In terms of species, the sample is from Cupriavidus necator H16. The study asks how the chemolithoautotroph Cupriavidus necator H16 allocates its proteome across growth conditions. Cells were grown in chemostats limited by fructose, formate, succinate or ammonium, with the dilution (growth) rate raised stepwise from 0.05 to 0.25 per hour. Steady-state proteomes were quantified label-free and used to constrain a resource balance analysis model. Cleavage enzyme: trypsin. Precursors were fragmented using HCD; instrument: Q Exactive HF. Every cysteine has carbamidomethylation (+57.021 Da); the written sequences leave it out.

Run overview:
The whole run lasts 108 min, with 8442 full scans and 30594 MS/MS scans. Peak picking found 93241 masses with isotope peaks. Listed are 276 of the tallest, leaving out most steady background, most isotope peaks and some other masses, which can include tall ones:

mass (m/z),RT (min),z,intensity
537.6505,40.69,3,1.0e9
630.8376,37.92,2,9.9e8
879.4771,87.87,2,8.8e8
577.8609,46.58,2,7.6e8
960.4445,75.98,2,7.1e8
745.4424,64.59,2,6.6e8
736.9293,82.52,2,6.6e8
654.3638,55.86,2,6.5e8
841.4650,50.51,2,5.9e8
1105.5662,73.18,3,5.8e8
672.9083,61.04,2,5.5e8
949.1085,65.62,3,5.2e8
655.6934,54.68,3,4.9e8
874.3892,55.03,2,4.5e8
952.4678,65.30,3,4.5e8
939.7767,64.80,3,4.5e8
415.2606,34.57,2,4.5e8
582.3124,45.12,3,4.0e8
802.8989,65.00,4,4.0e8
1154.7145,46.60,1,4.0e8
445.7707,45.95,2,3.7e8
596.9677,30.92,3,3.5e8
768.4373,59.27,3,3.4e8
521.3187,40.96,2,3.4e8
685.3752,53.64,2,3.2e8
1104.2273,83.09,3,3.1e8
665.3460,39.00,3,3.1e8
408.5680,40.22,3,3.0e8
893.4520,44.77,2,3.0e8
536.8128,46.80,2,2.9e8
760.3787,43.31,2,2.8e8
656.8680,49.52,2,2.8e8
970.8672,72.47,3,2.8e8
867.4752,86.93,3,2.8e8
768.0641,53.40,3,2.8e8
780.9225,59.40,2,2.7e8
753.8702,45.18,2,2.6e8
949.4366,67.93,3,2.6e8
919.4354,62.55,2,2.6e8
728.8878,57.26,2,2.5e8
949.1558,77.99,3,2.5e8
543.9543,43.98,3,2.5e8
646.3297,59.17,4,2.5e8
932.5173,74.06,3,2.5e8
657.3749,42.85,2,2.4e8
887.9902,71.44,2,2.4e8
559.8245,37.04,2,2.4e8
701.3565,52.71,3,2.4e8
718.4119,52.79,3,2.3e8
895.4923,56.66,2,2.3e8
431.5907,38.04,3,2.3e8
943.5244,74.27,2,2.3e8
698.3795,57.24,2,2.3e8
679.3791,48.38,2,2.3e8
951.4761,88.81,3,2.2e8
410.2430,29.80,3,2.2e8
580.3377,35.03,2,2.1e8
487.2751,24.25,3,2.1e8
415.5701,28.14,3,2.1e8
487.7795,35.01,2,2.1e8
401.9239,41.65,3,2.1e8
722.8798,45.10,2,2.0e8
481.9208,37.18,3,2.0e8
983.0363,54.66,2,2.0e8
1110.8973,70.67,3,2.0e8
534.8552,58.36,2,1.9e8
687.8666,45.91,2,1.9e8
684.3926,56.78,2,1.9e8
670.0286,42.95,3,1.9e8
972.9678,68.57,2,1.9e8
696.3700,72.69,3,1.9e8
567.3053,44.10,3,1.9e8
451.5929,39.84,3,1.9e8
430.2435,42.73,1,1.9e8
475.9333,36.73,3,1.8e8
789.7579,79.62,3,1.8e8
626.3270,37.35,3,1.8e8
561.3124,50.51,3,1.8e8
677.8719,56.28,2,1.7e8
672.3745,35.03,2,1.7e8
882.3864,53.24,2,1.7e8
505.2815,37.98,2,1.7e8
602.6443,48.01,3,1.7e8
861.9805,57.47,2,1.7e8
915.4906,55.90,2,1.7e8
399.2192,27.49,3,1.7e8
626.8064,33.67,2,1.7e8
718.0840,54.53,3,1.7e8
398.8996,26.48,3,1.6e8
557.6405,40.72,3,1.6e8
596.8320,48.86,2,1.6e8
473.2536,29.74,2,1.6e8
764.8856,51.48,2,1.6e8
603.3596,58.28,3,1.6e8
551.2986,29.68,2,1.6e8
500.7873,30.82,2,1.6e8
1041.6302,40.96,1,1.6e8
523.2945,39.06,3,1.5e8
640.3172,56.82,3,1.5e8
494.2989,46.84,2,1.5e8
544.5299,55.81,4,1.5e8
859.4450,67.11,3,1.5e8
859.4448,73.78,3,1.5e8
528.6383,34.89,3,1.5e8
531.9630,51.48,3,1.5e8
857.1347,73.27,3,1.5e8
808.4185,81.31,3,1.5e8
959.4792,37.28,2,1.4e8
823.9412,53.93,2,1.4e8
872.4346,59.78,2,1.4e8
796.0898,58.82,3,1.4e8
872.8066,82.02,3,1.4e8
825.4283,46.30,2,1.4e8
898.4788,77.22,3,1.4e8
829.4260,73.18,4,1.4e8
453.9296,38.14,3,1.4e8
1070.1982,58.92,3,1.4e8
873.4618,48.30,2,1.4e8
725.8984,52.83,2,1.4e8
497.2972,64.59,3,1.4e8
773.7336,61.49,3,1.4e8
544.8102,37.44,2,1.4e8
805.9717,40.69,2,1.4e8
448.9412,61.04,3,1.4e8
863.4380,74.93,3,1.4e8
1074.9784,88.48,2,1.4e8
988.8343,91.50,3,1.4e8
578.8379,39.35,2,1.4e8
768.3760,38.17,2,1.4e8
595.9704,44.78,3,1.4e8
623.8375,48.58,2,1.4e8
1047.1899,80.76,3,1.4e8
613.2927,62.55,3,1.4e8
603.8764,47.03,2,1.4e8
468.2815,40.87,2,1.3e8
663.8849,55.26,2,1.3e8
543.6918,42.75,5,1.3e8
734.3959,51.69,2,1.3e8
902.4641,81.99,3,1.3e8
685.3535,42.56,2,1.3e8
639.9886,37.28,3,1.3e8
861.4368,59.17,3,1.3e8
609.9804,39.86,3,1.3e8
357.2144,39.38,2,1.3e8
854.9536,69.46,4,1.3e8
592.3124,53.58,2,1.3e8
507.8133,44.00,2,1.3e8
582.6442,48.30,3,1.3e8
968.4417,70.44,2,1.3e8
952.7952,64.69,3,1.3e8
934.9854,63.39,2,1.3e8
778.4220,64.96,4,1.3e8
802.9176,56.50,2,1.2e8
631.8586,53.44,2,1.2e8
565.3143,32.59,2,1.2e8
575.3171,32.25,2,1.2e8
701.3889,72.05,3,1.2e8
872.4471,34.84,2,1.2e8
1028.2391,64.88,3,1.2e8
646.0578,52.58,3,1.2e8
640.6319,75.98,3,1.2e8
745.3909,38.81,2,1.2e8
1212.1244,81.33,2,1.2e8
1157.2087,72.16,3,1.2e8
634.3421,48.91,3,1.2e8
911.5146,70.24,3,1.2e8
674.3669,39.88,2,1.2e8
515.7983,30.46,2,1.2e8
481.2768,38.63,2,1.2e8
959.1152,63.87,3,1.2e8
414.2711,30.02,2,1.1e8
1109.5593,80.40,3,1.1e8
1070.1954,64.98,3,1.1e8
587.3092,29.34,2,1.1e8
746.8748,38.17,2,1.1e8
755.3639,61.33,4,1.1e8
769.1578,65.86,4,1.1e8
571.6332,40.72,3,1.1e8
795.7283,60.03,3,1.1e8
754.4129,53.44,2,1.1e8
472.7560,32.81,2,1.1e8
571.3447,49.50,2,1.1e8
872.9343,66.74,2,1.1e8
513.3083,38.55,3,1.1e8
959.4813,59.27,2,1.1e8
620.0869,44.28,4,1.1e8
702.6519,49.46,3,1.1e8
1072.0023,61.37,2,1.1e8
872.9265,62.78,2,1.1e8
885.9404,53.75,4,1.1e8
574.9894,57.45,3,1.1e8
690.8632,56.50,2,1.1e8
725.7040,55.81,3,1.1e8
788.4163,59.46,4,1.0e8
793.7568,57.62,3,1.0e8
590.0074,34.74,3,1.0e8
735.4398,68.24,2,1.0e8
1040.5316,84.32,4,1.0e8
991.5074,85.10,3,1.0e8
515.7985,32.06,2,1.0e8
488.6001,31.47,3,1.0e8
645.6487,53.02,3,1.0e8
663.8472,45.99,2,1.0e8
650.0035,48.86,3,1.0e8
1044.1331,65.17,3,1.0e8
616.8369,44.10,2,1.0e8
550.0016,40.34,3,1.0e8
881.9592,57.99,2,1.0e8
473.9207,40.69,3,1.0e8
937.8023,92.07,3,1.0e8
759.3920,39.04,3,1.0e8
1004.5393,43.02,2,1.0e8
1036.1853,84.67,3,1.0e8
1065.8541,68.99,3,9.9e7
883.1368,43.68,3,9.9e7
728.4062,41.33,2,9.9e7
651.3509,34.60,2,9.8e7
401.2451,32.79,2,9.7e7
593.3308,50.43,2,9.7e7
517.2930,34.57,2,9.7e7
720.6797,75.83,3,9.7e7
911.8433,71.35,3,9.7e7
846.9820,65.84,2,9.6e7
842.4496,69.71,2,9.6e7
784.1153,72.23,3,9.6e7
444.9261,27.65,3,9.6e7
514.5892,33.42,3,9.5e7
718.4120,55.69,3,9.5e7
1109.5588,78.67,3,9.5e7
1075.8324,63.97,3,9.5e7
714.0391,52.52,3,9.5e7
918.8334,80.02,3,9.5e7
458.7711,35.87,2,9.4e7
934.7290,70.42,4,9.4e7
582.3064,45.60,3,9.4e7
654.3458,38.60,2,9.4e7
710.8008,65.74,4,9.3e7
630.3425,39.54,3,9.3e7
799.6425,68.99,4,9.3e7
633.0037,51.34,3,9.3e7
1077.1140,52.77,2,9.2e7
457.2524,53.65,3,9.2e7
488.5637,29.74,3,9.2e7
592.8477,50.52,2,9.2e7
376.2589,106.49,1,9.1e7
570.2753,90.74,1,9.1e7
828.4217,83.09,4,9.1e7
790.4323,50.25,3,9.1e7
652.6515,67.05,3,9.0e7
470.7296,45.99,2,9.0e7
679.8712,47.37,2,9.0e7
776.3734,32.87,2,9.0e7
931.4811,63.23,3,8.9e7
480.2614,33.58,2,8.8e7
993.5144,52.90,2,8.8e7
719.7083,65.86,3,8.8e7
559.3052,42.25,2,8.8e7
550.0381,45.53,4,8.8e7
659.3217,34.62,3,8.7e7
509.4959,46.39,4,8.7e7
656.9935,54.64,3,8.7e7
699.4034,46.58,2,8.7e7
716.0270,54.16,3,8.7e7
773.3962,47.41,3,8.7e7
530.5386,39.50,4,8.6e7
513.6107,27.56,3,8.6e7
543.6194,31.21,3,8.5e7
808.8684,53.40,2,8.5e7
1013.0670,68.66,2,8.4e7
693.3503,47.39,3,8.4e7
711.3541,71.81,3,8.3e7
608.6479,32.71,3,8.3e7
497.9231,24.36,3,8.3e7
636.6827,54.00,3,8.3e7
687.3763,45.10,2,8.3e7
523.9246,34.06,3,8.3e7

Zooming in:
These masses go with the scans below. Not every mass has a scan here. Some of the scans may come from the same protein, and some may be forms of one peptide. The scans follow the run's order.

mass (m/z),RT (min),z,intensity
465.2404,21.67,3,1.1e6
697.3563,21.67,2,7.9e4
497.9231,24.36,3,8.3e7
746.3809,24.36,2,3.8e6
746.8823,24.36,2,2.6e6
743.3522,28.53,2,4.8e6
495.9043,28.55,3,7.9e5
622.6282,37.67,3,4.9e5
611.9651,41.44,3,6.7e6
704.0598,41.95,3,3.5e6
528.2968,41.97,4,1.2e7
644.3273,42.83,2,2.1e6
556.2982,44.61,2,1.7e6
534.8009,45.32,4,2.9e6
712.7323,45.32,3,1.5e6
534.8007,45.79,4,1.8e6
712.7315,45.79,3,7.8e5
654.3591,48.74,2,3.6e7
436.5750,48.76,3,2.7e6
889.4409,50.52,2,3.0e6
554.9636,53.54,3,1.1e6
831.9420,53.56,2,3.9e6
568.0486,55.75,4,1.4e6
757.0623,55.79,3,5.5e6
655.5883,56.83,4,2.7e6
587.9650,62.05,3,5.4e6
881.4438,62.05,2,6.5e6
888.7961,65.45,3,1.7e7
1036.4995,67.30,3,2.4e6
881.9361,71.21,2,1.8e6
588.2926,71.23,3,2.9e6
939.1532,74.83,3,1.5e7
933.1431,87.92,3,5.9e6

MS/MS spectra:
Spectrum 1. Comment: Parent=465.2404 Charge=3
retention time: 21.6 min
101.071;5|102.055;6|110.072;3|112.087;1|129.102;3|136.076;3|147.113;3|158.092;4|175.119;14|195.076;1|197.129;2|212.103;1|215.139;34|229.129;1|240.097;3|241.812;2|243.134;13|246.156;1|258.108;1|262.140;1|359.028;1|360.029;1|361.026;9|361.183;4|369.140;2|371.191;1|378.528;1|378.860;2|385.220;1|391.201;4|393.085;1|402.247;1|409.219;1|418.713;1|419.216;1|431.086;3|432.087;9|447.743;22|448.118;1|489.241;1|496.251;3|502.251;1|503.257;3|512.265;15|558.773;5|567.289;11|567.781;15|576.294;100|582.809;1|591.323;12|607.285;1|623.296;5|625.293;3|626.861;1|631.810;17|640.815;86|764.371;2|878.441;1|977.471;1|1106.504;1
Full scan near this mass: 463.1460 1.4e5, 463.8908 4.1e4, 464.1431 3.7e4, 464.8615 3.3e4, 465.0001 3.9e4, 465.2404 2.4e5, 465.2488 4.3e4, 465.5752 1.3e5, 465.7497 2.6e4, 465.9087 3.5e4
Fragment annotation: 576.29 y9++; 640.82 y10++; 215.14 a2; 447.74 y7++; 631.81 y10-H2O++; 567.78 y9-NH3++; 512.27 y8++; 175.12 y1; 243.13 b2; 567.29 y9-H2O++; 102.06 imm(E); 101.07 imm(Q); 391.20 y6++; 158.09 y1-NH3; 136.08 imm(Y); 503.26 y8-H2O++; 240.10 EQ-H2O internal; 625.29 y5; 496.25 y4; 764.37 y6-NH3; 229.13 y2-NH3; 112.09 imm(R-NH3); 409.22 y3; 258.11 EQ internal; 371.19 b3; 246.16 y2; 607.29 y5-H2O
Leading candidate: LEQEIRESYAR
Conf.: 0.99
Other candidates: -

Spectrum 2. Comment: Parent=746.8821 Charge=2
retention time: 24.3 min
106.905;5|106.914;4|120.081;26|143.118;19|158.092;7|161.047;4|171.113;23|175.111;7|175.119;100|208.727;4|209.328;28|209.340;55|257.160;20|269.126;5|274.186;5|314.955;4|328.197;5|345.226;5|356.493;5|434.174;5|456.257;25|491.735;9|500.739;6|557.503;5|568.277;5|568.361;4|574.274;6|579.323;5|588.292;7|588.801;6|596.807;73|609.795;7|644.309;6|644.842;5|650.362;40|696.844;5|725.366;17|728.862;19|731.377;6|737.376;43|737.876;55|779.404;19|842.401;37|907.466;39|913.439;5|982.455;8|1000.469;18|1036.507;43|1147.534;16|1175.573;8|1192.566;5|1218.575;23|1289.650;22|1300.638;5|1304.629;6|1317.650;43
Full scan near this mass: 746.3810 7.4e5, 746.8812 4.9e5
Fragment annotation: 175.12 y1; 596.81 y11++; 737.88 prec-NH3++; 1036.51 y10; 1317.65 b13; 737.38 prec-H2O++; 650.36 y6; 907.47 y9; 842.40 b8; 120.08 imm(F); 456.26 b4; 1218.58 b12; 171.11 b2; 1289.65 a13; 257.16 y2-NH3; 143.12 a2; 779.40 y7; 1000.47 b10; 1147.53 b11; 491.74 b10-H2O++; 982.46 b10-H2O; 1175.57 y11-NH3; 588.29 y11-NH3++; 609.80 b12++; 158.09 y1-NH3; 500.74 b10++; 1304.63 y12-NH3; 574.27 b11++; 579.32 y5; 696.84 y13++; 328.20 y3-NH3; 913.44 b9; 345.23 y3; 568.28 b5-NH3; 274.19 y2
Leading candidate: VAEREGAEASFAVR with an M+1 precursor
Conf.: 0.99
Other candidates: -

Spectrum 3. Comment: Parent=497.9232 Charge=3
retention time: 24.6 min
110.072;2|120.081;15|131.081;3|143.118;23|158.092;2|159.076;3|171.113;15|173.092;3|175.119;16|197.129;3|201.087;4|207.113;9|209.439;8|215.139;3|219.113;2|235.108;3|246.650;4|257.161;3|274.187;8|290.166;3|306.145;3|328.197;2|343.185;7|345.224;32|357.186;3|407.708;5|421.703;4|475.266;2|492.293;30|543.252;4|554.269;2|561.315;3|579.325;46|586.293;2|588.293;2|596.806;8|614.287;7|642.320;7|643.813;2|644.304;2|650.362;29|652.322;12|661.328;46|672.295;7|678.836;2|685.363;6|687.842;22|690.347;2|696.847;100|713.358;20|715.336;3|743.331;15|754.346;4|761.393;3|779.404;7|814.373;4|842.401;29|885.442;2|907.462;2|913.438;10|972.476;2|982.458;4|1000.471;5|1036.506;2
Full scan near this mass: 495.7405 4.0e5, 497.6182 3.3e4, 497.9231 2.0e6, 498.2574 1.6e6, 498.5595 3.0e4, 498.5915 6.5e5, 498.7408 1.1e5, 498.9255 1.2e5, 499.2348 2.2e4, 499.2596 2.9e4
Fragment annotation: 696.85 y13++; 661.33 y12++; 579.33 y5; 345.22 y3; 492.29 y4; 842.40 b8; 650.36 y6; 143.12 a2; 687.84 y13-H2O++; 713.36 b7; 175.12 y1; 120.08 imm(F); 171.11 b2; 652.32 y12-H2O++; 913.44 b9; 207.11 SF-CO internal; 596.81 y11++; 274.19 y2; 642.32 b6; 779.40 y7; 685.36 a7; 1000.47 b10; 421.70 b8++; 201.09 AE internal; 982.46 b10-H2O; 246.65 y4++; 235.11 SF internal; 306.15 ASF internal; 173.09 AE-CO internal; 290.17 y5++; 357.19 b7++; 257.16 y2-NH3; 159.08 AS internal; 761.39 y7-H2O; 131.08 AS-CO internal; 561.32 y5-H2O; 1036.51 y10; 219.11 FA internal; 885.44 a9; 328.20 y3-NH3; 588.29 y11-NH3++; 158.09 y1-NH3; 907.46 y9; 475.27 y4-NH3; 972.48 a10
Leading candidate: VAEREGAEASFAVR
Conf.: 0.99
Other candidates: -

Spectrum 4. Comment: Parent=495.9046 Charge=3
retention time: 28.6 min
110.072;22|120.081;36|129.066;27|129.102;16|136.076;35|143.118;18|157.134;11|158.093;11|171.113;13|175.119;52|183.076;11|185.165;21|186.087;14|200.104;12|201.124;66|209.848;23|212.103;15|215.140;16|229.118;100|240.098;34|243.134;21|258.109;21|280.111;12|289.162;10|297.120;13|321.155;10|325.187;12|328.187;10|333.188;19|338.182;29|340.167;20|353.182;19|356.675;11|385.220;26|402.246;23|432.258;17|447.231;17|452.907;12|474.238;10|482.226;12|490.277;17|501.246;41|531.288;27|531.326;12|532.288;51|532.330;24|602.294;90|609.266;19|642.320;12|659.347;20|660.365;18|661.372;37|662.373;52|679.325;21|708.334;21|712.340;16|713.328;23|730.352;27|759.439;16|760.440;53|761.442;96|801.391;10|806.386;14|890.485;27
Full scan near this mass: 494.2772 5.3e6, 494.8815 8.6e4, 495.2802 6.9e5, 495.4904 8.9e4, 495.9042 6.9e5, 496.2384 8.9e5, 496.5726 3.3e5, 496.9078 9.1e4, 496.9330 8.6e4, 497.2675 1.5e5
Fragment annotation: 602.29 y4; 175.12 y1; 501.25 y3; 136.08 imm(Y); 240.10 b2-H2O; 338.18 y2; 730.35 y5; 713.33 y5-NH3; 258.11 b2; 353.18 b3-H2O; 712.34 y5-H2O; 482.23 b4-H2O; 158.09 y1-NH3; 356.68 y5-H2O++; 801.39 y6; 321.16 y2-NH3
Leading candidate: EQIEANAQTYYR
Conf.: 0.99
Other candidates: -

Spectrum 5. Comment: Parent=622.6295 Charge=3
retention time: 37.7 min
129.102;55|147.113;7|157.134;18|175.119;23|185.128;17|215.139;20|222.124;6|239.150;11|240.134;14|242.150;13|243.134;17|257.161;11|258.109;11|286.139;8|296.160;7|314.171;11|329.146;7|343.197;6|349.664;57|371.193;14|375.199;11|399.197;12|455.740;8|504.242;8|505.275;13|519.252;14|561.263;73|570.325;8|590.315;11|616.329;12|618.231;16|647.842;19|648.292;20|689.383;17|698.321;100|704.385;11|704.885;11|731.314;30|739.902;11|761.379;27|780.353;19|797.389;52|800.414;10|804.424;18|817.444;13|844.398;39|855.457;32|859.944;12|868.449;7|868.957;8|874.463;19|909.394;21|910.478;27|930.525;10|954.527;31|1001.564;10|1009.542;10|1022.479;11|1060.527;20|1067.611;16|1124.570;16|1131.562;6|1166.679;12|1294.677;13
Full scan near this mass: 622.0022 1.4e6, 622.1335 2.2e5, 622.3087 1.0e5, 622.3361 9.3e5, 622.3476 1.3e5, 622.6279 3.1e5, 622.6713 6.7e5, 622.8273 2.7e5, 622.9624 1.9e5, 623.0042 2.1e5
Fragment annotation: 129.10 y1-H2O; 844.40 b7; 731.31 b6; 909.39 y7; 780.35 y6; 618.23 b5; 1022.48 y8; 257.16 y2-H2O; 147.11 y1
Leading candidate: RGCDELLIESEW(+31.99)AQK
Conf.: 0.35
Other candidates: -

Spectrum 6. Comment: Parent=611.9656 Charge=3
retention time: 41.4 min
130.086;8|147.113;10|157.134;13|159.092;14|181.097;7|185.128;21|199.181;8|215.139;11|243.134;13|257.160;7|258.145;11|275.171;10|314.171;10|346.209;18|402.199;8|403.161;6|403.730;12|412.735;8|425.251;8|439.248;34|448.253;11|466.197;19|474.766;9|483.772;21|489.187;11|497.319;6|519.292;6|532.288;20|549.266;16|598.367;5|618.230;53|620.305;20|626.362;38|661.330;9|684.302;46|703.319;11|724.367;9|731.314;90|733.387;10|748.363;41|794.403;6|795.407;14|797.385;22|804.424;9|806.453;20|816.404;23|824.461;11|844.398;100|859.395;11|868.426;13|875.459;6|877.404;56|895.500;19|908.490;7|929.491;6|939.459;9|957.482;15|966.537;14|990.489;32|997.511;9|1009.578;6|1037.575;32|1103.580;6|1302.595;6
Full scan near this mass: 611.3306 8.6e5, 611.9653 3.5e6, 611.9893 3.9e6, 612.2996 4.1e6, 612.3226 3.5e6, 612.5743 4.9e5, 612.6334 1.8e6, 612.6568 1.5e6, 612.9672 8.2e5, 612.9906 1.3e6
Fragment annotation: 844.40 b7; 731.31 b6; 877.40 y7; 618.23 b5; 748.36 y6; 990.49 y8; 816.40 a7; 532.29 y4; 346.21 y3; 957.48 b8; 159.09 imm(W); 243.13 EL internal; 258.15 y2-NH3; 215.14 EL-CO internal; 489.19 b4; 859.40 y7-H2O; 703.32 a6; 147.11 y1; 275.17 y2; 661.33 y5; 130.09 y1-NH3; 257.16 y2-H2O; 1103.58 y9; 1302.60 b11; 403.16 SEW internal; 929.49 a8
Leading candidate: RGCDELLIESEWAQK
Conf.: 0.99
Other candidates: -
Likely co-fragmented peptide: RIINEPTAAALAFGM(+15.99)DK (3+), giving 466.20 y4; 497.32 b4; 626.36 b5; 684.30 y6; 797.39 y7; 824.46 b7; 868.43 y8; 895.50 b8; 939.46 y9; 966.54 b9; 1037.58 b10

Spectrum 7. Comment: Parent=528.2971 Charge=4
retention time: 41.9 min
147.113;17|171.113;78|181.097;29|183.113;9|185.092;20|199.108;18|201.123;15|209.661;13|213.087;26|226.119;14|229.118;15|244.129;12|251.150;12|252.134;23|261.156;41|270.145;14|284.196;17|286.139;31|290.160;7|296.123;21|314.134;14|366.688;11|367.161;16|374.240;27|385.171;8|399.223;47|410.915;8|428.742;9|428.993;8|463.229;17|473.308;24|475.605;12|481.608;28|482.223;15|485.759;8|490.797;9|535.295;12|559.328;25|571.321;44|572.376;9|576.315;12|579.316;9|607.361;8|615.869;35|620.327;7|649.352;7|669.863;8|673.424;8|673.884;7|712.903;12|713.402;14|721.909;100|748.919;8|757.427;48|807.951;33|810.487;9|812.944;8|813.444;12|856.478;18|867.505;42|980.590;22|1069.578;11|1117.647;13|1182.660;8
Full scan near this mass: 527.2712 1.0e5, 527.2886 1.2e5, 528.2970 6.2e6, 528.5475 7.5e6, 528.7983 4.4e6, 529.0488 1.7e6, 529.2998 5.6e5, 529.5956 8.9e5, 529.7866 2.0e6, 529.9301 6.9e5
Fragment annotation: 721.91 y13++; 171.11 b2; 757.43 y14++; 399.22 b4; 571.32 y16+++; 867.51 y8; 261.16 y2; 615.87 y11++; 807.95 y15++; 286.14 GLD internal; 181.10 PT-H2O internal; 481.61 y13+++; 374.24 y3; 213.09 DP internal; 559.33 y10++; 473.31 y4; 252.13 PTA-H2O internal; 980.59 y9; 296.12 DPT-H2O internal; 185.09 DP-CO internal; 199.11 PT internal; 856.48 y16++; 284.20 b3; 463.23 PDIH internal; 147.11 y1; 482.22 PTAPD internal; 201.12 TV internal; 229.12 LD internal; 314.13 DPT internal; 270.15 PTA internal; 713.40 y13-NH3++; 1117.65 y10; 251.15 IH internal; 244.13 y2-NH3; 712.90 y13-H2O++; 576.32 PDIHI internal; 579.32 b6-H2O; 810.49 y7; 572.38 y5; 490.80 y9++; 183.11 TV-H2O internal; 673.42 y6; 748.92 y14-NH3++; 385.17 DPTA internal; 607.36 y11-NH3++; 410.92 y11+++
Leading candidate: LGLDPTAPDIHIGHTVVLNK
Conf.: 0.99
Other candidates: -

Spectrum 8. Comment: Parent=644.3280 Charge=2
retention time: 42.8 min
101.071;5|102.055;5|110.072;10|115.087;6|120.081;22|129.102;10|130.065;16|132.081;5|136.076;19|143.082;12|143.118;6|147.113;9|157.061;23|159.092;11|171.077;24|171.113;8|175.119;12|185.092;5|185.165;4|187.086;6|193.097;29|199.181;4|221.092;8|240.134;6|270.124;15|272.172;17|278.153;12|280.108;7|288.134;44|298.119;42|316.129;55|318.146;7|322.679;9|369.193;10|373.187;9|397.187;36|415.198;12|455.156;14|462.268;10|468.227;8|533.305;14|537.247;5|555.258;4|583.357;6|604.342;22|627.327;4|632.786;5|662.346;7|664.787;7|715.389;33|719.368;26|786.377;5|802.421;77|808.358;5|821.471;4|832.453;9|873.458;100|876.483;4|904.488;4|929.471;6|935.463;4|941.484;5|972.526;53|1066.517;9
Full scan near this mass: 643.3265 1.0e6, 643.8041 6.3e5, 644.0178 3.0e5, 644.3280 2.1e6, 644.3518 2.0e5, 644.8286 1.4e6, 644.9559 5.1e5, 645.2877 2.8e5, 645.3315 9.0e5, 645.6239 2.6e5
Fragment annotation: 873.46 y8; 802.42 y7; 316.13 b2; 972.53 y9; 288.13 a2; 298.12 b2-H2O; 397.19 b3-H2O; 715.39 y6; 120.08 imm(F); 272.17 y2; 415.20 b3; 175.12 y1; 159.09 imm(W); 322.68 y5++; 373.19 PFQ internal; 468.23 b4-H2O; 171.11 VA internal; 143.12 VA-CO internal; 102.06 a1; 101.07 imm(Q); 627.33 y5-NH3; 555.26 b5-H2O
Leading candidate: EWVASAPFQPR
Conf.: 0.99
Other candidates: -

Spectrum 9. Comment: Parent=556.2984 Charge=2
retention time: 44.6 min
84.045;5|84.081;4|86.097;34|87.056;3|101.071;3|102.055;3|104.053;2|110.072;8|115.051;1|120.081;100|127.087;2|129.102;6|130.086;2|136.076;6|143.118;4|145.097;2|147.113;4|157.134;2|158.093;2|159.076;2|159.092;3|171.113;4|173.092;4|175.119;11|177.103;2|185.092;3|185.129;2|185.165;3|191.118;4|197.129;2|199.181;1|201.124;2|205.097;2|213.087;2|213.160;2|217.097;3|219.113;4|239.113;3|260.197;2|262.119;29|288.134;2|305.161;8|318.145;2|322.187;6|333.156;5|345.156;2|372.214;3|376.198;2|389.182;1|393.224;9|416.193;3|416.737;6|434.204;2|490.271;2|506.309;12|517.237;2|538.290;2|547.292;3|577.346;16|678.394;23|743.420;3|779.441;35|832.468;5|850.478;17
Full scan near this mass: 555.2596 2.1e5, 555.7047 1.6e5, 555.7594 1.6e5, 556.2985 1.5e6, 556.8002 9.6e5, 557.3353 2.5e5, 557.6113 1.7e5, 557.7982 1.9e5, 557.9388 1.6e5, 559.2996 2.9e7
Fragment annotation: 120.08 imm(F); 779.44 y7; 86.10 imm(L/I); 262.12 b3; 678.39 y6; 850.48 y8; 577.35 y5; 506.31 y4; 175.12 y1; 393.22 y3; 305.16 y2-NH3; 416.74 y8-H2O++; 322.19 y2; 832.47 y8-H2O; 333.16 b4; 191.12 FA-CO internal; 173.09 AT internal; 219.11 FA internal; 87.06 a2; 547.29 prec-H2O++; 416.19 b5-H2O; 157.13 AL-CO internal; 490.27 y9-H2O++; 177.10 GF-CO internal; 434.20 b5; 145.10 AT-CO internal; 376.20 y3-NH3; 205.10 GF internal; 185.13 AL internal; 158.09 y1-NH3; 517.24 b6-H2O; 115.05 b2
Leading candidate: GGFATTALAFR
Conf.: 0.99
Other candidates: -

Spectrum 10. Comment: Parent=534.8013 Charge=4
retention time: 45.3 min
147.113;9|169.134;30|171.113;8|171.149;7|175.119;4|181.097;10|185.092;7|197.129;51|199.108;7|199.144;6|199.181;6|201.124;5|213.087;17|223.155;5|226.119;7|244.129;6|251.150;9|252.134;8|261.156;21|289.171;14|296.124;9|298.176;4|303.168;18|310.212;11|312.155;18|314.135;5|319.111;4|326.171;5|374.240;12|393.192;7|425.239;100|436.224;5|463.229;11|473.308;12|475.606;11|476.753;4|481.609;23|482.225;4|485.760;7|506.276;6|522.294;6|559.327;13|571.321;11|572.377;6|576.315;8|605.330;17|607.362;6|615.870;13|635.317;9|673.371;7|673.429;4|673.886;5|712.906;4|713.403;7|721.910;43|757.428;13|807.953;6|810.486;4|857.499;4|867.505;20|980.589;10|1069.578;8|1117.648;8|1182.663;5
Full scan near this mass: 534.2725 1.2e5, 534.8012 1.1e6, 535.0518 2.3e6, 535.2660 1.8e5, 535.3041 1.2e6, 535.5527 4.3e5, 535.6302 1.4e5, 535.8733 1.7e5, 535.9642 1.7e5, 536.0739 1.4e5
Compared with scan 7, the neutral mass is about 26.02 Da heavier. The peaks in common include that scan's y10, y10++, y11++, y13++, y13+++, y14++, y15++ and y16+++. Moved by the same mass: that scan's b2 to 197.13, b3 to 310.21, b4 to 425.24.
Fragment annotation: 425.24 b4; 197.13 b2; 721.91 y13++; 169.13 a2; 481.61 y13+++; 261.16 y2; 867.51 y8; 605.33 b6-H2O; 213.09 DP internal; 615.87 y11++; 559.33 y10++; 757.43 y14++; 374.24 y3; 473.31 y4; 571.32 y16+++; 310.21 b3; 463.23 PDIH internal; 181.10 PT-H2O internal; 980.59 y9; 251.15 IH internal; 296.12 DPT-H2O internal; 147.11 y1; 171.11 GL internal; 576.32 PDIHI internal; 1117.65 y10; 185.09 DP-CO internal; 713.40 y13-NH3++; 199.11 PT internal; 171.15 VV-CO internal; 244.13 y2-NH3; 807.95 y15++; 199.14 VV internal; 607.36 y11-NH3++; 522.29 b5; 572.38 y5; 314.14 DPT internal; 223.16 IH-CO internal; 201.12 TV internal; 326.17 LDP internal; 712.91 y13-H2O++; 673.43 y6; 810.49 y7; 482.23 PTAPD internal
Leading candidate: (+26.02)-LGLDPTAPDIHIGHTVVLNK
Conf.: 0.85
Other candidates: -

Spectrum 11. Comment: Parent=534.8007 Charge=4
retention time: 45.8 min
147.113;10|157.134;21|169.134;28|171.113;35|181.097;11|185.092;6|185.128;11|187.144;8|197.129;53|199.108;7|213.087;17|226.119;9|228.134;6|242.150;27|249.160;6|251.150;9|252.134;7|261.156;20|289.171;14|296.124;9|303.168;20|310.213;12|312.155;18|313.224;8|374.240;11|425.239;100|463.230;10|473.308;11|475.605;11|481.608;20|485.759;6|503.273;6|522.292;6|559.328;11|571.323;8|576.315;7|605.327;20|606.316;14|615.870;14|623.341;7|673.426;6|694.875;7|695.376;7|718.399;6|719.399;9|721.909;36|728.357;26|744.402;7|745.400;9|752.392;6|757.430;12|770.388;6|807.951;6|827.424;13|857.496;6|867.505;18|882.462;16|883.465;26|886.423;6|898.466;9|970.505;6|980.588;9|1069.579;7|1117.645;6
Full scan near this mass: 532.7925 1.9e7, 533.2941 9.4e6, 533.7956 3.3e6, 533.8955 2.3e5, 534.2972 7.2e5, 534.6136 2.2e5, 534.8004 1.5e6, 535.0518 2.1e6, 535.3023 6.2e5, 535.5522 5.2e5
Same precursor as scan 10 and at about the same time. The peaks in common include scan 10's y10, y10++, y11++, y13++, y13+++, y14++, y15++ and y16+++.
Fragment annotation: 425.24 b4; 197.13 b2; 721.91 y13++; 171.11 GL internal; 169.13 a2; 481.61 y13+++; 261.16 y2; 605.33 b6-H2O; 867.51 y8; 213.09 DP internal; 615.87 y11++; 310.21 b3; 757.43 y14++; 374.24 y3; 559.33 y10++; 181.10 PT-H2O internal; 473.31 y4; 463.23 PDIH internal; 147.11 y1; 980.59 y9; 251.15 IH internal; 571.32 y16+++; 199.11 PT internal; 623.34 b6; 576.32 PDIHI internal; 185.09 DP-CO internal; 673.43 y6; 1117.65 y10; 522.29 b5; 228.13 LN internal; 807.95 y15++
Leading candidate: (+26.02)-LGLDPTAPDIHIGHTVVLNK
Conf.: 0.85
Other candidates: -

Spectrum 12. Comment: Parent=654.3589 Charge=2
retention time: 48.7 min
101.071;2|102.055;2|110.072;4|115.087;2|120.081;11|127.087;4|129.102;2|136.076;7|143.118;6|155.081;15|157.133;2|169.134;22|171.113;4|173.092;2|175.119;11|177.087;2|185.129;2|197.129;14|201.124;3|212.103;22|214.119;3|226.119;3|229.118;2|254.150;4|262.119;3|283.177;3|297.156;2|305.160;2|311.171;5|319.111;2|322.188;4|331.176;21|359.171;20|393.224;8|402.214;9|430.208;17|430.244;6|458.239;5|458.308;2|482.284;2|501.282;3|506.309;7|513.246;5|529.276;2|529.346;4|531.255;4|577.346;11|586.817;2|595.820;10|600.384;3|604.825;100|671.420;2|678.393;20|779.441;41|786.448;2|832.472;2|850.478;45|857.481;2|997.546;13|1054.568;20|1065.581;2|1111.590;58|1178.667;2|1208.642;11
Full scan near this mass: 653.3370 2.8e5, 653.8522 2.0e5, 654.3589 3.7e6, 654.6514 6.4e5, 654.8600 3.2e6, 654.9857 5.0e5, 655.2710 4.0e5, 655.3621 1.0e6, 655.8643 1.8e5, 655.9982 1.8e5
Relative to scan 9, the neutral mass is about 196.12 Da heavier. Shared peaks include scan 9's y1, y2, y3, y4, y5, y6, y7 and y8. Moved by the same mass: that scan's b2 to 311.17 (b4 here), b3 to 458.24 (b5 here), b4 to 529.28 (b6 here).
Fragment annotation: 604.83 y12++; 1111.59 y11; 850.48 y8; 779.44 y7; 169.13 a2; 212.10 PGG internal; 359.17 PGGF internal; 678.39 y6; 1054.57 y10; 430.21 PGGFA internal; 155.08 PG internal; 197.13 b2; 997.55 y9; 175.12 y1; 577.35 y5; 120.08 imm(F); 1208.64 y12; 595.82 y12-H2O++; 393.22 y3; 506.31 y4; 430.24 a5; 311.17 b4; 458.24 b5; 127.09 PG-CO internal; 322.19 y2; 254.15 b3; 531.26 PGGFAT internal; 283.18 a4; 501.28 a6; 262.12 GGF internal; 305.16 y2-NH3; 185.13 AL internal; 832.47 y8-H2O; 529.28 b6; 157.13 AL-CO internal; 173.09 AT internal
Leading candidate: VPGGFATTALAFR
Conf.: 0.99
Other candidates: -

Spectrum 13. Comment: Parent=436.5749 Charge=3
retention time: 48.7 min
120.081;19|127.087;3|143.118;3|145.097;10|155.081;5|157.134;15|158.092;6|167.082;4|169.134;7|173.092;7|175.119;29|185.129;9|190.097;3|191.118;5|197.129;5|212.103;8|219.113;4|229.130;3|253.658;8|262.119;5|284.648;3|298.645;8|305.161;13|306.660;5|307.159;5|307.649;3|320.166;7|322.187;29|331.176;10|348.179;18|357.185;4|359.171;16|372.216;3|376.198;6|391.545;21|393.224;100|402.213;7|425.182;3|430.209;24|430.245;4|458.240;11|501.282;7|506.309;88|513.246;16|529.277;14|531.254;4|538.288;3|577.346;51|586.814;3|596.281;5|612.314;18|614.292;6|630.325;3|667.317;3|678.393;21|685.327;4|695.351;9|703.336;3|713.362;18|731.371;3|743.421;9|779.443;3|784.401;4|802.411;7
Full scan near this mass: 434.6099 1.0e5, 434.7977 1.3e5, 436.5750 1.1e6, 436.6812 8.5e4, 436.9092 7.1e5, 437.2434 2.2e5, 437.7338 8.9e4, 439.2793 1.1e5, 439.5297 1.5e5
The same neutral mass as scan 12, in a different charge state and at about the same time. The peaks in common include scan 12's b6, y1, y2, y3, y4, y5, y6 and y7.
Fragment annotation: 393.22 y3; 506.31 y4; 577.35 y5; 175.12 y1; 322.19 y2; 430.21 PGGFA internal; 678.39 y6; 120.08 imm(F); 713.36 b8-H2O; 612.31 b7-H2O; 359.17 PGGF internal; 157.13 AL-CO internal; 529.28 b6; 305.16 y2-NH3; 458.24 b5; 145.10 AT-CO internal; 185.13 AL internal; 212.10 PGG internal; 253.66 y4++; 501.28 a6; 173.09 AT internal; 802.41 b9; 169.13 a2; 376.20 y3-NH3; 158.09 y1-NH3; 191.12 FA-CO internal; 197.13 b2; 155.08 PG internal; 262.12 GGF internal; 531.25 PGGFAT internal; 784.40 b9-H2O; 219.11 FA internal; 430.25 a5; 731.37 b8; 630.33 b7; 779.44 y7; 127.09 PG-CO internal
Leading candidate: VPGGFATTALAFR
Conf.: 0.99
Other candidates: -

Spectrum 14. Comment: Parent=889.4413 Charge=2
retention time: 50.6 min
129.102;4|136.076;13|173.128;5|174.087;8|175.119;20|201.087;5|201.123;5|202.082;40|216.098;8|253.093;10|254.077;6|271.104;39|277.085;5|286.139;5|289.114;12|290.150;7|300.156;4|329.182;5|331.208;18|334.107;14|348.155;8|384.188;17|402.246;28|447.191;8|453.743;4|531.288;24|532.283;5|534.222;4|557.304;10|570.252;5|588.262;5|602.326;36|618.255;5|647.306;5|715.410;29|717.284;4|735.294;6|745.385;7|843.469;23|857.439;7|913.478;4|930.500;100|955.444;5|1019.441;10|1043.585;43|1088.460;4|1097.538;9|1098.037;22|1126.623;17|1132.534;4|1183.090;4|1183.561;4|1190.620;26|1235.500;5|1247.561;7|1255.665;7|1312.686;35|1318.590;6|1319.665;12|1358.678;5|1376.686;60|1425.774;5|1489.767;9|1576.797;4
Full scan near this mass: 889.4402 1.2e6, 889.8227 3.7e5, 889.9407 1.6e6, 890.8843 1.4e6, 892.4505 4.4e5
Fragment annotation: 930.50 y9; 1376.69 y13; 1043.59 y10; 202.08 b2; 271.10 b3-H2O; 602.33 y6; 1312.69 y13-CH4SO; 715.41 y7; 402.25 y4; 1190.62 y11; 531.29 y5; 843.47 y8; 175.12 y1; 331.21 y3; 1126.62 y11-CH4SO; 384.19 b4-H2O; 334.11 GEM(+15.99) internal; 289.11 b3; 1319.67 y12; 1489.77 y14; 216.10 SQ internal; 447.19 LGEM(+15.99) internal; 174.09 a2; 857.44 prec-CH4SO++; 745.39 y14++; 1255.67 y12-CH4SO; 735.29 b7; 201.09 AE internal; 1425.77 y14-CH4SO; 173.13 SL-CO internal; 201.12 SL internal; 1358.68 y13-H2O; 329.18 ISQ internal; 277.09 EM(+15.99) internal; 588.26 b6; 570.25 b6-H2O; 1576.80 y15; 300.16 LGE internal; 913.48 y9-NH3; 717.28 b7-H2O
Leading candidate: NSSLGEM(+15.99)ISQLAEAGVR
Conf.: 0.99
Other candidates: -

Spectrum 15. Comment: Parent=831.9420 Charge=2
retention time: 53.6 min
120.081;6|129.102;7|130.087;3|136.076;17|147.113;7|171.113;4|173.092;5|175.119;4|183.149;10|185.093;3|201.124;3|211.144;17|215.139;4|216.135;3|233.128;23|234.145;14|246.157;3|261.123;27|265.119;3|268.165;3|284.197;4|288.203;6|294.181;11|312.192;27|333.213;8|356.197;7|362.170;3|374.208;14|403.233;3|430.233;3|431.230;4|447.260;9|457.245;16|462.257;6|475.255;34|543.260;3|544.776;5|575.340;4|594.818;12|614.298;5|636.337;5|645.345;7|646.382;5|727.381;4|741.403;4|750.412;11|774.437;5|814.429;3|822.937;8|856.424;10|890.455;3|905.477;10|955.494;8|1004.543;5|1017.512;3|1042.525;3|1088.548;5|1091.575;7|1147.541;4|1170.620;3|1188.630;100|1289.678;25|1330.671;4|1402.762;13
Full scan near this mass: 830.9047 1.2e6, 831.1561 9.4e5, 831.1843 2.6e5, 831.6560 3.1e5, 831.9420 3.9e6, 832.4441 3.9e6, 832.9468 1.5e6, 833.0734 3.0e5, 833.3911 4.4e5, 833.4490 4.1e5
Fragment annotation: 1188.63 y11; 475.26 b4; 312.19 PLT internal; 261.12 b2; 1289.68 y12; 233.13 a2; 136.08 imm(Y); 211.14 PL internal; 457.25 b4-H2O; 234.15 y2; 374.21 b3; 1402.76 y13; 594.82 y11++; 294.18 PLT-H2O internal; 750.41 y14++; 905.48 y8; 183.15 PL-CO internal; 447.26 a4; 333.21 y3; 822.94 prec-H2O++; 147.11 y1; 129.10 y1-H2O; 645.35 y12++; 1091.58 y10; 356.20 b3-H2O; 462.26 y4; 614.30 PSVMQA internal; 774.44 y7; 646.38 y6; 1004.54 y9; 1088.55 b10; 636.34 y12-H2O++; 575.34 y5; 215.14 LT internal; 741.40 y14-H2O++; 1330.67 b12; 1170.62 y11-H2O; 543.26 PSVMQ internal; 216.14 y2-H2O; 1017.51 b9; 185.09 PS internal; 130.09 y1-NH3
Leading candidate: YPLTPSVMQALEVSK
Conf.: 0.99
Other candidates: -

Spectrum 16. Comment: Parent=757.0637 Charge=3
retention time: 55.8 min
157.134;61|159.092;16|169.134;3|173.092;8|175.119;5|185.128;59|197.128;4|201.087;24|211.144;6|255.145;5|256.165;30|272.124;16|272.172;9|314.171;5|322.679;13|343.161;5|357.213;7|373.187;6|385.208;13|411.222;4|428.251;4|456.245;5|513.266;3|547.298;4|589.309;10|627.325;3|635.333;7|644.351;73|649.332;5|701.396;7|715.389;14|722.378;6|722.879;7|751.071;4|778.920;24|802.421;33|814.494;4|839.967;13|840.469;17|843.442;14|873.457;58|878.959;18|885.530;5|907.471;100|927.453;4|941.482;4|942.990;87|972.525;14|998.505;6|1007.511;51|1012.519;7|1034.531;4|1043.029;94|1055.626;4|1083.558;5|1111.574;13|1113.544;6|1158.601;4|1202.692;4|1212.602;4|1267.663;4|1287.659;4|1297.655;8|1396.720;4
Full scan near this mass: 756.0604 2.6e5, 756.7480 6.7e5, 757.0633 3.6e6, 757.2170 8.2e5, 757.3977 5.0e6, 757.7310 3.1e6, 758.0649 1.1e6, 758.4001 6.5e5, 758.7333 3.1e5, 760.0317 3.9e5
Relative to scan 8, this peptide measures about 981.53 Da heavier. Shared peaks include scan 8's y1, y2, y5++, y6, y7, y8 and y9. Shifted by that mass: scan 8's b2 to 1297.66 (b12 here), b3 to 1396.72 (b13 here).
Fragment annotation: 907.47 y16++; 1043.03 y19++; 942.99 y17++; 644.35 y5; 157.13 a2; 185.13 b2; 873.46 y8; 1007.51 y18++; 802.42 y7; 256.17 b3; 778.92 y13++; 201.09 AE internal; 878.96 y15++; 272.12 AEA internal; 159.09 imm(W); 972.53 y9; 843.44 y14++; 715.39 y6; 1111.57 b11; 322.68 y5++; 385.21 b4; 272.17 y2; 1297.66 b12; 173.09 AE-CO internal; 357.21 a4; 722.88 y12++ iso1; 373.19 PFQ internal; 722.38 y12++; 998.51 y18-H2O++; 255.15 y2-NH3; 456.25 b5; 175.12 y1; 649.33 b12++; 314.17 LAE internal; 547.30 y4; 1396.72 b13; 1287.66 y11; 428.25 a5; 1158.60 y10; 627.33 y5-NH3; 513.27 b6
Leading candidate: ALAEAGAEIREWVASAPFQPR
Conf.: 0.99
Other candidates: -

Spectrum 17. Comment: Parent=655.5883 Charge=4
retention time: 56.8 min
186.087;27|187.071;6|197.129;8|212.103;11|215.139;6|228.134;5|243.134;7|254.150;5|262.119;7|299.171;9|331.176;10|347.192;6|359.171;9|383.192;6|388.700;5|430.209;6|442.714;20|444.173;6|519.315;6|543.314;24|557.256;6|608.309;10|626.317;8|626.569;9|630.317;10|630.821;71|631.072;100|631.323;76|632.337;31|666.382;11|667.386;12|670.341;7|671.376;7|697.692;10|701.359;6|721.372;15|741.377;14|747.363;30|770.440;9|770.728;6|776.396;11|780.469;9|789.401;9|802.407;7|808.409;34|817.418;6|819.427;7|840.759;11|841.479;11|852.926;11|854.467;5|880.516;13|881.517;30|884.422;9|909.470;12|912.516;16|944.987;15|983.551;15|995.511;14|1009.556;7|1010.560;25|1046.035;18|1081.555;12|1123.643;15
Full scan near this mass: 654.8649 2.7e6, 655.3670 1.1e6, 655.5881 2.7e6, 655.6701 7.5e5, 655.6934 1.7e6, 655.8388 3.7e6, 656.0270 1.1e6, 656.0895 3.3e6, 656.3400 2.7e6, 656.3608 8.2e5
Relative to scan 13, this peptide measures about 1311.62 Da heavier. Recurring here: scan 13's b2 and b9. Shifted by that mass, divided by the ion's charge: that scan's y4++ to 909.47 (y15++ here).
Fragment annotation: 631.07 y23++++ iso1; 631.32 y23++++ iso2; 630.82 y23++++; 808.41 y22+++; 632.34 y5; 747.36 y6; 442.71 y7++; 1046.04 y18++; 721.37 y19+++; 944.99 y16++; 995.51 y17++; 909.47 y15++; 1081.56 y19++; 776.40 b15++; 852.93 y14++; 840.76 y23+++; 212.10 PGG internal; 697.69 y18+++; 608.31 y10++; 789.40 y21+++; 884.42 y7; 359.17 PGGF internal; 197.13 b2; 802.41 b9; 262.12 GGF internal; 430.21 PGGFA internal; 701.36 b20+++; 254.15 b3
Leading candidate: VPGGFATTALAFRDFLAHN(+0.98)NLTER
Conf.: 0.95
Other candidates: -

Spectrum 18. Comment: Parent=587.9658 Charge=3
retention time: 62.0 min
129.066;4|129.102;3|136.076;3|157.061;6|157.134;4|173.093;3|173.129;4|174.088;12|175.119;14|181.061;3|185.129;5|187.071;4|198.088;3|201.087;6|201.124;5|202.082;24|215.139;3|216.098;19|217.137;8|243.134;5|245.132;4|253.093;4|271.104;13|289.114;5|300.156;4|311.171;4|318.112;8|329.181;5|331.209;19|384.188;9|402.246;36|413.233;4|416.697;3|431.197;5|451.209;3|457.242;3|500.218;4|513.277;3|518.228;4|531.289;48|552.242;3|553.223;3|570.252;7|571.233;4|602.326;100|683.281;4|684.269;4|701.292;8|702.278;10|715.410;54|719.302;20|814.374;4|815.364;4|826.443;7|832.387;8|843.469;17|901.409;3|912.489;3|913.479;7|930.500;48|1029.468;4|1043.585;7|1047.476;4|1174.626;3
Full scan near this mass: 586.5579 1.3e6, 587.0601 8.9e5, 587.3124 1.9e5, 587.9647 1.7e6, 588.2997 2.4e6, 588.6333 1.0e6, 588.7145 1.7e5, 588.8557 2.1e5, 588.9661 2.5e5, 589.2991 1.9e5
Against scan 14, this peptide measures about 15.99 Da lighter. Recurring here: that scan's y3, y4, y5, y6, y7, y8, y9 and y10. Moved by the same mass: that scan's b7 to 719.30, y11 to 1174.63.
Fragment annotation: 602.33 y6; 715.41 y7; 930.50 y9; 531.29 y5; 402.25 y4; 202.08 b2; 719.30 b7; 216.10 SQ internal; 331.21 y3; 843.47 y8; 175.12 y1; 271.10 b3-H2O; 174.09 a2; 702.28 b7-NH3; 384.19 b4-H2O; 701.29 b7-H2O; 318.11 GEM internal; 832.39 b8; 217.14 MI-CO internal; 570.25 b6-H2O; 913.48 y9-NH3; 1043.59 y10; 826.44 y8-NH3; 201.09 AE internal; 201.12 SL internal; 329.18 ISQ internal; 431.20 LGEM internal; 185.13 LA internal; 289.11 b3; 1047.48 b10; 815.36 b8-NH3; 413.23 y8-H2O++; 173.13 SL-CO internal; 129.07 AG internal; 814.37 b8-H2O; 300.16 LGE internal; 187.07 GE internal; 1029.47 b10-H2O; 245.13 MI internal; 571.23 b6-NH3; 311.17 ISQ-H2O internal; 157.13 LA-CO internal; 912.49 y9-H2O; 513.28 y5-H2O; 173.09 AE-CO internal; 457.24 y9-NH3++; 901.41 b9-H2O; 198.09 SQ-H2O internal; 1174.63 y11
Leading candidate: NSSLGEMISQLAEAGVR
Conf.: 0.99
Other candidates: -

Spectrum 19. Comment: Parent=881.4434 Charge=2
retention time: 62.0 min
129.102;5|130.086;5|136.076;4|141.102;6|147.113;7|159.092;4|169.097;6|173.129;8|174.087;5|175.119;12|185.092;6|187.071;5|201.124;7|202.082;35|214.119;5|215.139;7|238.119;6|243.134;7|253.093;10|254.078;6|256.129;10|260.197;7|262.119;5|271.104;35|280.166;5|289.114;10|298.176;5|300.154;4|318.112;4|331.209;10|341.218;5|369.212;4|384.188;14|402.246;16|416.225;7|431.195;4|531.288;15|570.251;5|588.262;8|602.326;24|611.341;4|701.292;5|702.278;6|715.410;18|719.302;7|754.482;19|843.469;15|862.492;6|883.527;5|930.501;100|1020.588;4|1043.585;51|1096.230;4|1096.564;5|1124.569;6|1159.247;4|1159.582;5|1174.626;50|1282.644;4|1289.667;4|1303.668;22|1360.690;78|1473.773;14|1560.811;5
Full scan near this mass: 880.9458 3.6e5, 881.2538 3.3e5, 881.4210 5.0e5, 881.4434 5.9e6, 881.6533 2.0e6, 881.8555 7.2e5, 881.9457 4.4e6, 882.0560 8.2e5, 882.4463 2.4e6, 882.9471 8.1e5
Same neutral mass as scan 18, in a different charge state and at about the same time. Recurring here: scan 18's y4, y5, y6, y7, y8, y9, y10 and y11.
Fragment annotation: 930.50 y9; 1360.69 y13; 1043.59 y10; 1174.63 y11; 202.08 b2; 271.10 b3-H2O; 602.33 y6; 1303.67 y12; 715.41 y7; 402.25 y4; 843.47 y8; 531.29 y5; 384.19 b4-H2O; 1473.77 y14; 175.12 y1; 331.21 y3; 289.11 b3; 173.13 SL-CO internal; 588.26 b6; 719.30 b7; 201.12 SL internal; 702.28 b7-NH3; 174.09 a2; 570.25 b6-H2O; 1560.81 y15; 701.29 b7-H2O; 187.07 GE internal; 431.20 LGEM internal; 300.15 LGE internal; 318.11 GEM internal
Leading candidate: NSSLGEMISQLAEAGVR
Conf.: 0.99
Other candidates: -

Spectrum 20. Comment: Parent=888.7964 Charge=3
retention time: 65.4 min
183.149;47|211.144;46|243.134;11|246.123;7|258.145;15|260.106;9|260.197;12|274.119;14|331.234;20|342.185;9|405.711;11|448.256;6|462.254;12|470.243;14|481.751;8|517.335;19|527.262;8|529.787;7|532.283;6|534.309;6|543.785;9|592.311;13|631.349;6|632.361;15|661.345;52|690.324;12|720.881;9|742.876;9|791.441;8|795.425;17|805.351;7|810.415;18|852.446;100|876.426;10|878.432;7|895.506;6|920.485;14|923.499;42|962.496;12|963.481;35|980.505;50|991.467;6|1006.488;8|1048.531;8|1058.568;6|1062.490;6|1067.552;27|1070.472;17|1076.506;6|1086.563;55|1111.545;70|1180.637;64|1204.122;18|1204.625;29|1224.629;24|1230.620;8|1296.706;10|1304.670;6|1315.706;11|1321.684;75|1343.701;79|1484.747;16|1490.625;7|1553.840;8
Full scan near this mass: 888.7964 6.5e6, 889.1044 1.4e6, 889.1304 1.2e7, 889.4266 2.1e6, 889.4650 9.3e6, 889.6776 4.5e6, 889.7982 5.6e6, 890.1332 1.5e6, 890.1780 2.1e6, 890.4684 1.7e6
Fragment annotation: 852.45 y8; 1343.70 b12; 1321.68 y12; 1111.55 y10; 1180.64 b11; 661.35 y12++; 980.51 y9; 183.15 IP-CO internal; 211.14 IP internal; 963.48 y9-NH3; 1204.63 y21++ iso1; 1067.55 b10; 1224.63 y11; 331.23 y3; 517.34 y5; 1204.12 y21++; 795.43 y7; 1484.75 y13; 258.15 b3; 632.36 y6; 470.24 PLMQ internal; 920.49 b9; 260.20 y2; 962.50 y9-H2O; 690.32 PLMQGY internal; 1315.71 a12; 742.88 y13++; 720.88 b13++; 260.11 MQ internal; 342.19 PLM internal; 1553.84 b14; 791.44 b8; 481.75 y9-H2O++; 527.26 HEFL internal
Leading candidate: SGIPISVHEFLYPLMQGYDSVALK
Conf.: 0.99
Other candidates: -

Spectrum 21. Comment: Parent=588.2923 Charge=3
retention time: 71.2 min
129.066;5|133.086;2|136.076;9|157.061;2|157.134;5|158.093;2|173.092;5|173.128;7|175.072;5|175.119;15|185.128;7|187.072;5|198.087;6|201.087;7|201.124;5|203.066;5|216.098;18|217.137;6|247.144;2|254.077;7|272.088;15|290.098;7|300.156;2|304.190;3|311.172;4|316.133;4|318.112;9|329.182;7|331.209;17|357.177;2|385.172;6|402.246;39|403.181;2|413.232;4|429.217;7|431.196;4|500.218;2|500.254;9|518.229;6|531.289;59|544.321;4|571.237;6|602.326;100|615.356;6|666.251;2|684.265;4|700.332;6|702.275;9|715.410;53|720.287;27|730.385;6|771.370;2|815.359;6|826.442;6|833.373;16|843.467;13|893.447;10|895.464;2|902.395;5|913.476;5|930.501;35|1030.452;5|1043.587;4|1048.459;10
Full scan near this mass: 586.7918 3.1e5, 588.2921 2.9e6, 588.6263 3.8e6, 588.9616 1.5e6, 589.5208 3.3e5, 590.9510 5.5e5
Fragment annotation: 602.33 y6; 531.29 y5; 715.41 y7; 402.25 y4; 930.50 y9; 720.29 b7; 216.10 SQ internal; 331.21 y3; 833.37 b8; 175.12 y1; 272.09 b3-H2O; 843.47 y8; 1048.46 b10; 702.28 b7-H2O; 318.11 GEM internal; 201.09 AQ(+0.98) internal; 329.18 ISQ internal; 290.10 b3; 185.13 LA internal; 173.13 SL-CO internal; 815.36 b8-H2O; 198.09 SQ-H2O internal; 385.17 b4-H2O; 826.44 y8-NH3; 571.24 b6-H2O; 902.40 b9-H2O; 1030.45 b10-H2O; 175.07 a2; 913.48 y9-NH3; 187.07 GE internal; 201.12 SL internal; 203.07 b2; 157.13 LA-CO internal; 173.09 AQ(+0.98)-CO internal; 129.07 AG internal; 311.17 ISQ-H2O internal; 431.20 LGEM internal; 1043.59 y10; 300.16 LGE internal; 357.18 Q(+0.98)AGV internal; 158.09 y1-NH3; 403.18 b4
Leading candidate: N(+0.98)SSLGEMISQLAQ(+0.98)AGVR
Conf.: 0.99
Other candidates: -

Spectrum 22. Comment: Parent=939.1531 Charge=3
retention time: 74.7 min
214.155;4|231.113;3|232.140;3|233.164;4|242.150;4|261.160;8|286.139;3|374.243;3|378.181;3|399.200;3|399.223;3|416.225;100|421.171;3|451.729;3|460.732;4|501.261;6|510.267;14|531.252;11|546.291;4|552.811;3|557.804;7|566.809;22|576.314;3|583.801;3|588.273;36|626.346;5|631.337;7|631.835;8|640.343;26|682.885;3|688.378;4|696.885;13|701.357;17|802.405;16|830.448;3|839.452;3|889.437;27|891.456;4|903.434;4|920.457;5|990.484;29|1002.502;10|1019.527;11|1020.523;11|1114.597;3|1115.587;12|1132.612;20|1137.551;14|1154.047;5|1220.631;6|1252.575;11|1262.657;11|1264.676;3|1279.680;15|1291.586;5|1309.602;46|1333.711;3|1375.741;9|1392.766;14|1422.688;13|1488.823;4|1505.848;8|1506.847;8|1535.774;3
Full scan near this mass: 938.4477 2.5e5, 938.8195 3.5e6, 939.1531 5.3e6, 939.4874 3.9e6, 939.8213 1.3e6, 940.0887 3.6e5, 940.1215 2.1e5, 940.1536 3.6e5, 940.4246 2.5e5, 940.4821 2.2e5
Fragment annotation: 416.23 y4; 1309.60 y13; 588.27 y6; 990.48 y10; 889.44 y9; 640.34 b11++; 566.81 b10++; 1132.61 b10; 701.36 y7; 802.41 y8; 1279.68 b11; 510.27 b9++; 1392.77 b12; 1137.55 y11; 1422.69 y14; 696.89 b12++; 1115.59 b10-NH3; 1020.52 b9 iso1; 1252.58 y12; 1262.66 b11-NH3; 1019.53 b9; 531.25 y5; 1002.50 b9-NH3; 1375.74 b12-NH3; 1506.85 b13 iso1; 1505.85 b13; 631.84 b11-NH3++; 261.16 IF internal; 557.80 b10-H2O++; 631.34 b11-H2O++; 501.26 b9-H2O++; 1291.59 y13-H2O; 920.46 b8; 903.43 b8-NH3; 233.16 IF-CO internal; 1488.82 b13-NH3; 242.15 b2; 214.16 a2; 688.38 b12-NH3++; 460.73 b8++; 286.14 DLG internal; 399.22 LIGD internal; 451.73 b8-H2O++; 374.24 IFL internal; 421.17 GDFT internal; 1535.77 y15; 232.14 y2; 830.45 b15-H2O++; 839.45 b15++; 399.20 y4-NH3; 1114.60 b10-H2O
Leading candidate: QLQDLGHQVIFLIGDFTSTIGDPSGR with an M+1 precursor
Conf.: 0.99
Other candidates: -

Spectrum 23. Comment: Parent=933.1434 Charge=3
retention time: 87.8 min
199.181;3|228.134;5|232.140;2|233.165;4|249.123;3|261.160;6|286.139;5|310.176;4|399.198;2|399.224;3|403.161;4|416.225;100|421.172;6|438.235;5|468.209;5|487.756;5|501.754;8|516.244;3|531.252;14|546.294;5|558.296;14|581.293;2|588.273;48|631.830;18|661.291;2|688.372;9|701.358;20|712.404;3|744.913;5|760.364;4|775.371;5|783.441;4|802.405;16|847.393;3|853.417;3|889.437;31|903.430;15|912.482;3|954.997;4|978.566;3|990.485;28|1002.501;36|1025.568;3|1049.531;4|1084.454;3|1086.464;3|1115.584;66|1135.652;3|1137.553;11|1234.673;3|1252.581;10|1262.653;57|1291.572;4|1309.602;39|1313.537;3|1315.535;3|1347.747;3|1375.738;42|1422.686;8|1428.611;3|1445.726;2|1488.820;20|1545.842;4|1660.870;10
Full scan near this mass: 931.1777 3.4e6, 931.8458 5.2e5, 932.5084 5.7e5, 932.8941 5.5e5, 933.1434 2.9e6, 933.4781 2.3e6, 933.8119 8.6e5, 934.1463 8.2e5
Fragment annotation: 416.23 y4; 1115.58 b10; 1262.65 b11; 588.27 y6; 1375.74 b12; 1309.60 y13; 1002.50 b9; 889.44 y9; 990.49 y10; 1488.82 b13; 701.36 y7; 631.83 b11++; 802.41 y8; 903.43 b8; 531.25 y5; 558.30 b10++; 1137.55 y11; 1252.58 y12; 1660.87 b15; 688.37 b12++; 1422.69 y14; 501.75 b9++; 421.17 GDFT internal; 261.16 IF internal; 228.13 QV internal; 286.14 DLG internal; 775.37 b7; 468.21 b4; 744.91 b13++; 233.17 IF-CO internal; 955.00 b17++; 1545.84 b14; 399.22 LIGD internal; 249.12 FT internal; 1347.75 a12; 232.14 y2; 581.29 b5; 399.20 y4-NH3
Leading candidate: (-17.03)-QLQDLGHQVIFLIGDFTSTIGDPSGR
Conf.: 0.99
Other candidates: -

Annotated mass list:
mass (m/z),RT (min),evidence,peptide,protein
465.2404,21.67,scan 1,LEQEIRESYAR,ppsA
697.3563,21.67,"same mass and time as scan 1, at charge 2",LEQEIRESYAR,ppsA
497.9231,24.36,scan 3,VAEREGAEASFAVR,ppsA
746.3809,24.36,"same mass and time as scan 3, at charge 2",VAEREGAEASFAVR,ppsA
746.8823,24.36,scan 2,VAEREGAEASFAVR with an M+1 precursor,ppsA
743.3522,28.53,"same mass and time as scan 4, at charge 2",EQIEANAQTYYR,tyrS
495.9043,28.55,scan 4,EQIEANAQTYYR,tyrS
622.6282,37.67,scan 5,RGCDELLIESEW(+31.99)AQK (only a guess),"tyrS, if the peptide is right"
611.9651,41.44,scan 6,RGCDELLIESEWAQK,tyrS
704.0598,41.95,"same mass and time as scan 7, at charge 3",LGLDPTAPDIHIGHTVVLNK,tyrS
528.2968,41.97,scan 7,LGLDPTAPDIHIGHTVVLNK,tyrS
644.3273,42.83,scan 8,EWVASAPFQPR,ppsA
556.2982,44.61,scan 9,GGFATTALAFR,ppsA
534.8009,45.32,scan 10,(+26.02)-LGLDPTAPDIHIGHTVVLNK,tyrS
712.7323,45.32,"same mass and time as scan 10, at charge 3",(+26.02)-LGLDPTAPDIHIGHTVVLNK,tyrS
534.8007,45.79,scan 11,(+26.02)-LGLDPTAPDIHIGHTVVLNK,tyrS
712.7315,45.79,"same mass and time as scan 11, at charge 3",(+26.02)-LGLDPTAPDIHIGHTVVLNK,tyrS
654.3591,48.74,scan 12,VPGGFATTALAFR,ppsA
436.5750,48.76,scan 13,VPGGFATTALAFR,ppsA
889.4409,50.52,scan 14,NSSLGEM(+15.99)ISQLAEAGVR,ppsA
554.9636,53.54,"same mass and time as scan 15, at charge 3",YPLTPSVMQALEVSK,tyrS
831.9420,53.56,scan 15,YPLTPSVMQALEVSK,tyrS
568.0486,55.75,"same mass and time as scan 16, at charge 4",ALAEAGAEIREWVASAPFQPR,ppsA
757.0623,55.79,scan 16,ALAEAGAEIREWVASAPFQPR,ppsA
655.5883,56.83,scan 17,VPGGFATTALAFRDFLAHN(+0.98)NLTER,ppsA
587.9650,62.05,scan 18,NSSLGEMISQLAEAGVR,ppsA
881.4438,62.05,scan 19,NSSLGEMISQLAEAGVR,ppsA
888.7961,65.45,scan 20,SGIPISVHEFLYPLMQGYDSVALK,tyrS
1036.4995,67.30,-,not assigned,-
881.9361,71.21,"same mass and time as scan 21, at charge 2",N(+0.98)SSLGEMISQLAQ(+0.98)AGVR,a variant or close relative of ppsA
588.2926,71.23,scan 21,N(+0.98)SSLGEMISQLAQ(+0.98)AGVR,a variant or close relative of ppsA
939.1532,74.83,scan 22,QLQDLGHQVIFLIGDFTSTIGDPSGR with an M+1 precursor,tyrS
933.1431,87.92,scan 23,(-17.03)-QLQDLGHQVIFLIGDFTSTIGDPSGR,tyrS

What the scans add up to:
- Scans 1, 2, 3, 8, 9, 12, 13, 14, 16, 17, 18, 19 and 21: 9 peptides of Phosphoenolpyruvate synthase (ppsA, Q0KA33) or of its close relatives.
- Scans 4, 6, 7, 10, 11, 15, 20, 22 and 23: 6 peptides of Tyrosine--tRNA ligase (tyrS, Q0KED1). These scans cover residues 12-41, 56-75, 78-103, 113-124 and 176-199 of its 413 residues. Scan 5 may belong here too.